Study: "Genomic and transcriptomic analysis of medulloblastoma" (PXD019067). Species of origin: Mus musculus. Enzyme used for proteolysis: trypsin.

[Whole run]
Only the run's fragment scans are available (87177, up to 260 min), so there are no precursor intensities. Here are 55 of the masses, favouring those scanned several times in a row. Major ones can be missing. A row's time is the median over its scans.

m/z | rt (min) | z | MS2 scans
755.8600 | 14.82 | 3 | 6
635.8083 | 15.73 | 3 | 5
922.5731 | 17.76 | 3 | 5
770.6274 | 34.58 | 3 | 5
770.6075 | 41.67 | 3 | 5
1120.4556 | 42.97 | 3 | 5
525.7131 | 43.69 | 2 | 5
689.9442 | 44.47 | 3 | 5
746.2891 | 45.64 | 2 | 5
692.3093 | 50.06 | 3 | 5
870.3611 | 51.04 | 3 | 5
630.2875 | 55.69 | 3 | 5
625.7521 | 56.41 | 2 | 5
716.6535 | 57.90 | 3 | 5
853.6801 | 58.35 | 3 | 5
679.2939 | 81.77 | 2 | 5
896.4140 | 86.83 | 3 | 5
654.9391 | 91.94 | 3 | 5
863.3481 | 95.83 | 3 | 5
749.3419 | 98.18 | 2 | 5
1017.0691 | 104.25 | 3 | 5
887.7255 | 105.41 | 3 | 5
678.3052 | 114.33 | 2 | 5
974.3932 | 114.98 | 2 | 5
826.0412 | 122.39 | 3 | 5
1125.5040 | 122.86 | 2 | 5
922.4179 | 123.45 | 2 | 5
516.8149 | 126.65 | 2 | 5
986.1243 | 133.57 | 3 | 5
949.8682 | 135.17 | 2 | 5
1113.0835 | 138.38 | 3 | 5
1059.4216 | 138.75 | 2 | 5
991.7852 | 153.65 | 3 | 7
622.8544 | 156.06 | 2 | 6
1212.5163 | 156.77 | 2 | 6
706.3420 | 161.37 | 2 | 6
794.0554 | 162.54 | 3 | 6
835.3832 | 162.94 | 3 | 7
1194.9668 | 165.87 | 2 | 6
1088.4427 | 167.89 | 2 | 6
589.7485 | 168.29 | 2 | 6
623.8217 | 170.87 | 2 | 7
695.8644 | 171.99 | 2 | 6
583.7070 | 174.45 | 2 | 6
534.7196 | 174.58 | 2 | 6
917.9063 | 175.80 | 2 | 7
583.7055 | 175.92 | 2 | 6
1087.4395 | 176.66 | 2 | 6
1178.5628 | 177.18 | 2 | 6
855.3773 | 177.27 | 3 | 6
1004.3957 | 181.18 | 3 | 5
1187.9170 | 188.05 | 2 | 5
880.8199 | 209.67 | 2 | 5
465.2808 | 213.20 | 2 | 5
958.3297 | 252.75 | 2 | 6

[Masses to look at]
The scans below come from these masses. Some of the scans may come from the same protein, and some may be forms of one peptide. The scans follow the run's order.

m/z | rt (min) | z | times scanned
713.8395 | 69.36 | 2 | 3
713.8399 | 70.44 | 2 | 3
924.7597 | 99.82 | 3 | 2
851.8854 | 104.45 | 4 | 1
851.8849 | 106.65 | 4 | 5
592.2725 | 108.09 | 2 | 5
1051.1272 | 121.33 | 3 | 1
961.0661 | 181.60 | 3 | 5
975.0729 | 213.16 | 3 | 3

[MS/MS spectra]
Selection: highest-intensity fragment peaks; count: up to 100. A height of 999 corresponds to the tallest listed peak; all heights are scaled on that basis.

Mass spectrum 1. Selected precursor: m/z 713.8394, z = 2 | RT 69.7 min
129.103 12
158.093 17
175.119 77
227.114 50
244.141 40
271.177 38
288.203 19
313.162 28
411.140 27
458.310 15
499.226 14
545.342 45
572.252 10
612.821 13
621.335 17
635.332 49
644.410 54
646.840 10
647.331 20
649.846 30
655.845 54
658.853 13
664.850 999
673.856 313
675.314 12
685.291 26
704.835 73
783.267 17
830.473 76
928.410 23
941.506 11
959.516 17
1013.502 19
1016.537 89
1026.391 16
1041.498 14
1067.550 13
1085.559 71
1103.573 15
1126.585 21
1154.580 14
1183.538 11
Proposed peptides: {"SRS[+79.9663]GEGEVSGLLR": "very high"}
Protein: Transcription intermediary factor 1-beta (Trim28, Q62318)
Annotation:
| m/z | ion |
|---|---|
| 175.119 | y1 |
| 288.203 | y2 |
| 458.310 | y4 |
| 545.342 | y5 |
| 644.410 | y6 |
| 830.473 | y8 |
| 959.516 | y9 |
| 1016.537 | y10 |
| 1183.538 | y11 |
| 244.141 | b2 |
| 411.140 | b3 |
| 783.267 | b7 |
| 1026.391 | b10 |
| 158.093 | y1-NH3 |
| 271.177 | y2-NH3 |
| 941.506 | y9-H2O |
| 1085.559 | y11-H3PO4 |
| 621.335 | y12-H3PO4++ |
| 227.114 | b2-NH3 |
| 313.162 | b3-H3PO4 |
| 499.226 | b5-H3PO4 |
| 685.291 | b7-H3PO4 |
| 928.410 | b10-H3PO4 |
| 1041.498 | b11-H3PO4 |
| 1154.580 | b12-H3PO4 |
| 664.850 | precursor-H3PO4++ |
| 704.835 | precursor-H2O++ |

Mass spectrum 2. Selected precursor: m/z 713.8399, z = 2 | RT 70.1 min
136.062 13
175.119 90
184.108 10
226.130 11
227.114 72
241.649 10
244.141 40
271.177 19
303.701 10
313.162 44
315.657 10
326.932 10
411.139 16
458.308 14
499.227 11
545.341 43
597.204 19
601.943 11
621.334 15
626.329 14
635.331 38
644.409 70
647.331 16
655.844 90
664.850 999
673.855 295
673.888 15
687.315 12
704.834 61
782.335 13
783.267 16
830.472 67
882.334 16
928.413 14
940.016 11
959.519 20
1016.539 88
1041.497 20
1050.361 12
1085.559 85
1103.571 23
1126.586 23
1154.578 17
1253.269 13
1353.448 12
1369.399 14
Same precursor as scan 1 and at about the same time. The peaks in common include scan 1's b7, y1, y4, y5, y6, y8, y9 and y10.
Proposed peptides: {"SRS[+79.9663]GEGEVSGLLR": "very high"}
Protein: Transcription intermediary factor 1-beta (Trim28, Q62318)
Annotation:
| m/z | ion |
|---|---|
| 175.119 | y1 |
| 458.308 | y4 |
| 545.341 | y5 |
| 644.409 | y6 |
| 830.472 | y8 |
| 959.519 | y9 |
| 1016.539 | y10 |
| 244.141 | b2 |
| 411.139 | b3 |
| 597.204 | b5 |
| 783.267 | b7 |
| 882.334 | b8 |
| 271.177 | y2-NH3 |
| 1085.559 | y11-H3PO4 |
| 621.334 | y12-H3PO4++ |
| 226.130 | b2-H2O |
| 227.114 | b2-NH3 |
| 313.162 | b3-H3PO4 |
| 499.227 | b5-H3PO4 |
| 928.413 | b10-H3PO4 |
| 1041.497 | b11-H3PO4 |
| 1154.578 | b12-H3PO4 |
| 664.850 | precursor-H3PO4++ |
| 704.834 | precursor-H2O++ |

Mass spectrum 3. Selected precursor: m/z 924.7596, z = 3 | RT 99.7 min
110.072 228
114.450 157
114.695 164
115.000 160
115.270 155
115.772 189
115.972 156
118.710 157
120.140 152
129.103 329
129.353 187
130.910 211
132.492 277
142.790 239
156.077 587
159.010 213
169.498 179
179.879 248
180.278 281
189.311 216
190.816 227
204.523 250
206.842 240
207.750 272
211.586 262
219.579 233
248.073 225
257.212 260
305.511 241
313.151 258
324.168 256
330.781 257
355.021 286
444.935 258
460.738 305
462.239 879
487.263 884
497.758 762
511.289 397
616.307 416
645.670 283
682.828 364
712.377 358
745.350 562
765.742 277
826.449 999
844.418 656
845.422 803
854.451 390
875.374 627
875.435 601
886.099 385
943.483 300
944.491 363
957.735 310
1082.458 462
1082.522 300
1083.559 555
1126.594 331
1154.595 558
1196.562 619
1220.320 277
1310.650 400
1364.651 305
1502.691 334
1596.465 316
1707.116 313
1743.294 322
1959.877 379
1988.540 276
Proposed peptides: {"RPAASSAAAASAAASS[+79.9663]PAGGGGEAQELLEH": "moderate", "RPAASSAAAASAAAS[+79.9663]SPAGGGGEAQELLEH": "very low"}
Protein: Transcription intermediary factor 1-beta (Trim28, Q62318)
Annotation, assuming the first:
| m/z | ion |
|---|---|
| 156.077 | y1 |
| 511.289 | y4 |
| 1082.522 | y10 |
| 1196.562 | y12 |
| 1364.651 | y14 |
| 682.828 | y14++ |
| 712.377 | b8 |
| 854.451 | b10 |
| 1083.559 | b13 |
| 1154.595 | b14 |
| 462.239 | b11-H2O++ |
| 497.758 | b12-H2O++ |
| 1310.650 | b16-H3PO4 |
| 1126.594 | a14 |
| 110.072 | immonium H |

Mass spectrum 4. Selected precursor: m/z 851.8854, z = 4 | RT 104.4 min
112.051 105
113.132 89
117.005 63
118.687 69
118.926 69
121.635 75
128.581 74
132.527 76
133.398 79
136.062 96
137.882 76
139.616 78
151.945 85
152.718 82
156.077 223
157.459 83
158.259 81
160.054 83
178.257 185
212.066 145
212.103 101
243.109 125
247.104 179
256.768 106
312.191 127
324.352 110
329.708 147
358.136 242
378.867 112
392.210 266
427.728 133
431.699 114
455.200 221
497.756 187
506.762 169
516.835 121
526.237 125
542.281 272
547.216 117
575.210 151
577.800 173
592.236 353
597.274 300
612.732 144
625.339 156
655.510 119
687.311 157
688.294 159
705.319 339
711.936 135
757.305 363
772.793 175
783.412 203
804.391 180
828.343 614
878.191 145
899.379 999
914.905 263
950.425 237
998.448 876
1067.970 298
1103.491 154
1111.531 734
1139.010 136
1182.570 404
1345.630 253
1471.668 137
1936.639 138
Proposed peptides: {"RPAASSAAAASAAASS[+79.9663]PAGGGGEAQELLEHC[+57.0215]GVC[+57.0215]R": "low", "RPAASSAAAASAAAS[+79.9663]SPAGGGGEAQELLEHC[+57.0215]GVC[+57.0215]R": "very low"}
Protein: Transcription intermediary factor 1-beta (Trim28, Q62318), if the peptide is right
Annotation, assuming the first:
| m/z | ion |
|---|---|
| 1471.668 | y12 |
| 914.905 | y17++ |
| 950.425 | y18++ |
| 783.412 | b9 |
| 392.210 | b9++ |
| 427.728 | b10++ |
| 506.762 | b12++ |
| 542.281 | b13++ |
| 577.800 | b14++ |
| 497.756 | b12-H2O++ |
| 243.109 | internal AGGG |

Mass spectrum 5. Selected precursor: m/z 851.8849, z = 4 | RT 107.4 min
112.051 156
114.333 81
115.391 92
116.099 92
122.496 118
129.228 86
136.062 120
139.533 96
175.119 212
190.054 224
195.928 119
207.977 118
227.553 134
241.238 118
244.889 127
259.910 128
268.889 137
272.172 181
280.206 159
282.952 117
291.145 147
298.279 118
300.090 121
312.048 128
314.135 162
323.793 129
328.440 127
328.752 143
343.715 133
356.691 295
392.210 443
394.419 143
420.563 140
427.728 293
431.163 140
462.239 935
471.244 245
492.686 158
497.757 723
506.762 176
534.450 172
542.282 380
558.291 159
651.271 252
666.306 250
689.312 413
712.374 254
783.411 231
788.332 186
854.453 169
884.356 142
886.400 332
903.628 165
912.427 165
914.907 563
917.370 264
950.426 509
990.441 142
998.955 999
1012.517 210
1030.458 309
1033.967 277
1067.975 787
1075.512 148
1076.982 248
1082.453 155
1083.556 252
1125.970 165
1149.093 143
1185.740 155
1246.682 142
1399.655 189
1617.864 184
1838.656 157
Proposed peptides: {"RPAASSAAAASAAASS[+79.9663]PAGGGGEAQELLEHC[+57.0215]GVC[+57.0215]R": "high", "RPAASSAAAASAAAS[+79.9663]SPAGGGGEAQELLEHC[+57.0215]GVC[+57.0215]R": "very low"}
Protein: Transcription intermediary factor 1-beta (Trim28, Q62318)
Annotation, assuming the first:
| m/z | ion |
|---|---|
| 175.119 | y1 |
| 651.271 | y5 |
| 788.332 | y6 |
| 917.370 | y7 |
| 1030.458 | y8 |
| 886.400 | y16++ |
| 914.907 | y17++ |
| 950.426 | y18++ |
| 998.955 | y19++ |
| 666.306 | y19+++ |
| 1082.453 | y20++ |
| 1125.970 | y21++ |
| 712.374 | b8 |
| 356.691 | b8++ |
| 783.411 | b9 |
| 392.210 | b9++ |
| 854.453 | b10 |
| 427.728 | b10++ |
| 471.244 | b11++ |
| 1012.517 | b12 |
| 506.762 | b12++ |
| 1083.556 | b13 |
| 542.282 | b13++ |
| 990.441 | y19-NH3++ |
| 1076.982 | y21-H3PO4++ |
| 462.239 | b11-H2O++ |
| 497.757 | b12-H2O++ |

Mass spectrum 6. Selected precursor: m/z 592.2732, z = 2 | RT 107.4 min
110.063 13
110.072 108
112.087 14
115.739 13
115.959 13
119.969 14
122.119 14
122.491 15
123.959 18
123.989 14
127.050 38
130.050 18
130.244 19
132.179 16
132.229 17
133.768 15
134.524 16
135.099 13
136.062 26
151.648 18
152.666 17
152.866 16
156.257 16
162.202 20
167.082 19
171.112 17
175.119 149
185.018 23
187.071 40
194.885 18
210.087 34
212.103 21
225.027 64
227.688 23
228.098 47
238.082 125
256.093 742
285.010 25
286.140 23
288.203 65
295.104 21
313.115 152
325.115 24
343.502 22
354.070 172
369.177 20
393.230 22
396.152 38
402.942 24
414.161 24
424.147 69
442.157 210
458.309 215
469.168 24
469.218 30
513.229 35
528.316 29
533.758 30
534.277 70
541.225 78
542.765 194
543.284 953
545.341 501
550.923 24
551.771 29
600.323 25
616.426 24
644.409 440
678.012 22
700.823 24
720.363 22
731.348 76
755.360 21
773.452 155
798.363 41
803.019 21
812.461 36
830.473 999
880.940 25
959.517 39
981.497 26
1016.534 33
Compared with scan 1, this peptide measures about 243.13 Da lighter. The peaks in common include scan 1's y1, y2, y4, y5, y6, y8, y9 and y10.
Proposed peptides: {"S[+79.9663]GEGEVSGLLR": "very high"}
Protein: Transcription intermediary factor 1-beta (Trim28, Q62318)
Annotation:
| m/z | ion |
|---|---|
| 175.119 | y1 |
| 288.203 | y2 |
| 458.309 | y4 |
| 545.341 | y5 |
| 644.409 | y6 |
| 773.452 | y7 |
| 830.473 | y8 |
| 959.517 | y9 |
| 1016.534 | y10 |
| 225.027 | b2 |
| 354.070 | b3 |
| 528.316 | y5-NH3 |
| 812.461 | y8-H2O |
| 127.050 | b2-H3PO4 |
| 256.093 | b3-H3PO4 |
| 313.115 | b4-H3PO4 |
| 442.157 | b5-H3PO4 |
| 541.225 | b6-H3PO4 |
| 798.363 | b9-H3PO4 |
| 543.284 | precursor-H3PO4++ |
| 171.112 | internal GL |
| 187.071 | internal GE |
| 286.140 | internal GEV |
| 112.087 | immonium R-NH3 |

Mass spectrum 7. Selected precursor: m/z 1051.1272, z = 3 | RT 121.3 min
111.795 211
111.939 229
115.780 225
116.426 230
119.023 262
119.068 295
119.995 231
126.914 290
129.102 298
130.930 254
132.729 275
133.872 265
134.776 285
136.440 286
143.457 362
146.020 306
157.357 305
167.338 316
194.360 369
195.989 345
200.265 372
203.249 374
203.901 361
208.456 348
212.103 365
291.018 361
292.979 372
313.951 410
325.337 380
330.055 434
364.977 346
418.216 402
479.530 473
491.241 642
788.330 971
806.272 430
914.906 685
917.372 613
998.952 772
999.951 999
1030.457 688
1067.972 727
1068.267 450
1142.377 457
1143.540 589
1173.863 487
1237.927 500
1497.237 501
Proposed peptides: {"AASSAAAASAAASS[+79.9663]PAGGGGEAQELLEHC[+57.0215]GVC[+57.0215]R": "very low", "AAS[+79.9663]SAAAASAAASSPAGGGGEAQELLEHC[+57.0215]GVC[+57.0215]R": "very low", "AASSAAAASAAAS[+79.9663]SPAGGGGEAQELLEHC[+57.0215]GVC[+57.0215]R": "very low", "AASSAAAAS[+79.9663]AAASSPAGGGGEAQELLEHC[+57.0215]GVC[+57.0215]R": "very low"}
Protein: Transcription intermediary factor 1-beta (Trim28, Q62318), if the peptide is right
Annotation, assuming the first:
| m/z | ion |
|---|---|
| 491.241 | y4 |
| 788.330 | y6 |
| 917.372 | y7 |
| 1030.457 | y8 |
| 1143.540 | y9 |
| 914.906 | y17++ |
| 998.952 | y19++ |
| 212.103 | b3-H2O |

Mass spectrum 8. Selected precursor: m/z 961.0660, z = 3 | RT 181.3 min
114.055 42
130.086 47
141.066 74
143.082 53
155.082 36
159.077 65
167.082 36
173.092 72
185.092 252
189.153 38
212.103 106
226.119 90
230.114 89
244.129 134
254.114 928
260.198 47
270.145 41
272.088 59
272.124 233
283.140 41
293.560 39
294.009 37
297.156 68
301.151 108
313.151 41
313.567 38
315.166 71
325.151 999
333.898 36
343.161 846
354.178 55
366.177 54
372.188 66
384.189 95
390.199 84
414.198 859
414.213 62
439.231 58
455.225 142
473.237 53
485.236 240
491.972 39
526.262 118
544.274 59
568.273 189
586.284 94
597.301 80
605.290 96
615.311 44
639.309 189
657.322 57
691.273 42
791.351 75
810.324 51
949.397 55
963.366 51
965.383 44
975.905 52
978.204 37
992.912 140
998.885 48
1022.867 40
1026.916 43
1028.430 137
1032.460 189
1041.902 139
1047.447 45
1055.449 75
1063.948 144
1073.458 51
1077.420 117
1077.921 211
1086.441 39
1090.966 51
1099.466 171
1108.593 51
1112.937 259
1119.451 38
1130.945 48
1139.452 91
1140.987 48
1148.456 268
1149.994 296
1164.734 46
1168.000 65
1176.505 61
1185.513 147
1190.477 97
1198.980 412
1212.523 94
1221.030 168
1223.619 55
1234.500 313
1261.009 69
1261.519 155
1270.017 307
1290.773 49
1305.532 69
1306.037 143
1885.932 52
Proposed peptides: {"AASAAATAAAS[+79.9663]AATAASAAS[+79.9663]GSPGSGEGSAGGEK": "low", "AASAAATAAAS[+79.9663]AATAAS[+79.9663]AASGSPGSGEGSAGGEK": "very low", "AASAAATAAAS[+79.9663]AAT[+79.9663]AASAASGSPGSGEGSAGGEK": "very low", "AASAAATAAAS[+79.9663]AATAASAASGS[+79.9663]PGSGEGSAGGEK": "very low"}
Protein: Transcription intermediary factor 1-beta (Trim28, Q62318), if the peptide is right
Annotation, assuming the first:
| m/z | ion |
|---|---|
| 390.199 | y4 |
| 605.290 | y7 |
| 791.351 | y9 |
| 1032.460 | y12 |
| 1176.505 | y14 |
| 143.082 | b2 |
| 230.114 | b3 |
| 301.151 | b4 |
| 372.188 | b5 |
| 544.274 | b7 |
| 615.311 | b8 |
| 130.086 | y1-NH3 |
| 315.166 | y3-H2O |
| 212.103 | b3-H2O |
| 283.140 | b4-H2O |
| 354.178 | b5-H2O |
| 526.262 | b7-H2O |
| 597.301 | b8-H2O |

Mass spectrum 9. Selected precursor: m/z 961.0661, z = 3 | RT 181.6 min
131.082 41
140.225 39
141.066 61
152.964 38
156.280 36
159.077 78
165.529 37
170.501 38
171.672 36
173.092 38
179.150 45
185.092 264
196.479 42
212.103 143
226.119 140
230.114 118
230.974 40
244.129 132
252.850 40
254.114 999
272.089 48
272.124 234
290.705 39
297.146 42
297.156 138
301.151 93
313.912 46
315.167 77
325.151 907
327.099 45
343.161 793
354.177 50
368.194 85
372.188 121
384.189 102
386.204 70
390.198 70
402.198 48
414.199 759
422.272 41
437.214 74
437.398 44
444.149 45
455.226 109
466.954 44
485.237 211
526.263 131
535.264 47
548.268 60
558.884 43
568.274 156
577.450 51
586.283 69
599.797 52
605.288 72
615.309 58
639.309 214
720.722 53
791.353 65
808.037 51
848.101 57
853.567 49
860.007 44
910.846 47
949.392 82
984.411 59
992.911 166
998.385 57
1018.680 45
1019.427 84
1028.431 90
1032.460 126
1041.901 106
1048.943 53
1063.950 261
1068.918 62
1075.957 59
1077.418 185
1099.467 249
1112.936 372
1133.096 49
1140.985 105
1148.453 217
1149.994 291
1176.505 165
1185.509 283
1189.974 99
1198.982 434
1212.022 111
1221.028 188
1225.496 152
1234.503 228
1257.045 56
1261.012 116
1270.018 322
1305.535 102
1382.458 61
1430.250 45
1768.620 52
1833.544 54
Proposed peptides: {"AASAAATAAAS[+79.9663]AATAASAAS[+79.9663]GSPGSGEGSAGGEK": "low", "AASAAATAAAS[+79.9663]AATAAS[+79.9663]AASGSPGSGEGSAGGEK": "very low", "AASAAATAAASAAT[+79.9663]AASAAS[+79.9663]GSPGSGEGSAGGEK": "very low"}
Protein: Transcription intermediary factor 1-beta (Trim28, Q62318), if the peptide is right
Annotation, assuming the first:
| m/z | ion |
|---|---|
| 390.198 | y4 |
| 548.268 | y6 |
| 605.288 | y7 |
| 791.353 | y9 |
| 1032.460 | y12 |
| 1176.505 | y14 |
| 230.114 | b3 |
| 301.151 | b4 |
| 372.188 | b5 |
| 615.309 | b8 |
| 315.167 | y3-H2O |
| 212.103 | b3-H2O |
| 354.177 | b5-H2O |
| 526.263 | b7-H2O |

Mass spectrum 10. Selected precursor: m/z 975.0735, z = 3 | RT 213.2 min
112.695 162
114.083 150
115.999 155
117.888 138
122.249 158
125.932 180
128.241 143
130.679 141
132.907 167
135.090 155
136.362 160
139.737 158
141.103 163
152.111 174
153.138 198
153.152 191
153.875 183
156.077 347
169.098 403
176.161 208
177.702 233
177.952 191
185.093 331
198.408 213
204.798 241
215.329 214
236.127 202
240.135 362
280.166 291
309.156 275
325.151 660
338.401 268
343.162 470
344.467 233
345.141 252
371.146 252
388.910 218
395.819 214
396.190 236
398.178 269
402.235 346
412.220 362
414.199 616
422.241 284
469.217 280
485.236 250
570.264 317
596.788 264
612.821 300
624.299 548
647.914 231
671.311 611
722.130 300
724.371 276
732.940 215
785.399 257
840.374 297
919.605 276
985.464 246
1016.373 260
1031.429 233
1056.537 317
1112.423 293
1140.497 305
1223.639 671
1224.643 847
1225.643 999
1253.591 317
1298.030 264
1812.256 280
Proposed peptides: {"[+42.0106]-AASAAATAAASAATAASAASGS[+79.9663]PGSGEGS[+79.9663]AGGEK": "very low", "[+42.0106]-AASAAATAAAS[+79.9663]AATAASAASGSPGSGEGS[+79.9663]AGGEK": "very low", "[+42.0106]-AASAAAT[+79.9663]AAASAATAASAASGSPGSGEGS[+79.9663]AGGEK": "very low"}
Protein: Transcription intermediary factor 1-beta (Trim28, Q62318), if the peptide is right
Annotation, assuming the first:
| m/z | ion |
|---|---|
| 1112.423 | y12 |
| 185.093 | b2 |
| 343.162 | b4 |
| 414.199 | b5 |
| 485.236 | b6 |
| 325.151 | b4-H2O |
| 396.190 | b5-H2O |

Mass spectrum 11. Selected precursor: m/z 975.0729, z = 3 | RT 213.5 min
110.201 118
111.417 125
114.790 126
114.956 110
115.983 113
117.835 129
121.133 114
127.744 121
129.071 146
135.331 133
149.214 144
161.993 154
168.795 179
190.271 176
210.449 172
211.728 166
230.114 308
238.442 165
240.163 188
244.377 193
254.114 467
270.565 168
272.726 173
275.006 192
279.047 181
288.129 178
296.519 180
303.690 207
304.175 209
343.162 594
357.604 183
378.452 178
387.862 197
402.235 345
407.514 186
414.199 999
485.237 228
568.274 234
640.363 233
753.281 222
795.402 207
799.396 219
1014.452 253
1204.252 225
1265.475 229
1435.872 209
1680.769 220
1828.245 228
Proposed peptides: {"[+42.0106]-AASAAATAAASAATAASAASGS[+79.9663]PGSGEGS[+79.9663]AGGEK": "very low", "[+42.0106]-AASAAATAAASAATAASAAS[+79.9663]GSPGSGEGS[+79.9663]AGGEK": "very low", "[+42.0106]-AASAAATAAAS[+79.9663]AATAASAASGSPGSGEGS[+79.9663]AGGEK": "very low"}
Protein: Transcription intermediary factor 1-beta (Trim28, Q62318), if the peptide is right
Annotation, assuming the first:
| m/z | ion |
|---|---|
| 343.162 | b4 |
| 414.199 | b5 |
| 485.237 | b6 |
| 799.396 | b10 |
| 1014.452 | y12-H3PO4 |
| 254.114 | b3-H2O |
| 568.274 | b7-H2O |
| 230.114 | internal ASA |

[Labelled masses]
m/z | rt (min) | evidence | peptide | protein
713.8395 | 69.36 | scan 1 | SRS[+79.9663]GEGEVSGLLR | Trim28
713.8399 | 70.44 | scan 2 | SRS[+79.9663]GEGEVSGLLR | Trim28
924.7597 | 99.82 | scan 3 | RPAASSAAAASAAASS[+79.9663]PAGGGGEAQELLEH (site uncertain) | Trim28
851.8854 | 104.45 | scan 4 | RPAASSAAAASAAASS[+79.9663]PAGGGGEAQELLEHC[+57.0215]GVC[+57.0215]R (only a guess) | Trim28, if the peptide is right
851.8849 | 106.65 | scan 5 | RPAASSAAAASAAASS[+79.9663]PAGGGGEAQELLEHC[+57.0215]GVC[+57.0215]R (site uncertain) | Trim28
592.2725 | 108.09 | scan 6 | S[+79.9663]GEGEVSGLLR | Trim28
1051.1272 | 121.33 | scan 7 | AASSAAAASAAASS[+79.9663]PAGGGGEAQELLEHC[+57.0215]GVC[+57.0215]R (only a guess) | Trim28, if the peptide is right
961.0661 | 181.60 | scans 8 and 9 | AASAAATAAAS[+79.9663]AATAASAAS[+79.9663]GSPGSGEGSAGGEK (only a guess) | Trim28, if the peptide is right
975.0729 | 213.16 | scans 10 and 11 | [+42.0106]-AASAAATAAASAATAASAASGS[+79.9663]PGSGEGS[+79.9663]AGGEK (only a guess) | Trim28, if the peptide is right

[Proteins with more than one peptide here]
- Scans 1, 2, 3, 5 and 6: 4 peptides of Transcription intermediary factor 1-beta (Trim28, Q62318). These scans cover residues 36-70 and 471-483 of its 834 residues. Scans 4, 7, 8, 9, 10 and 11 may belong here too.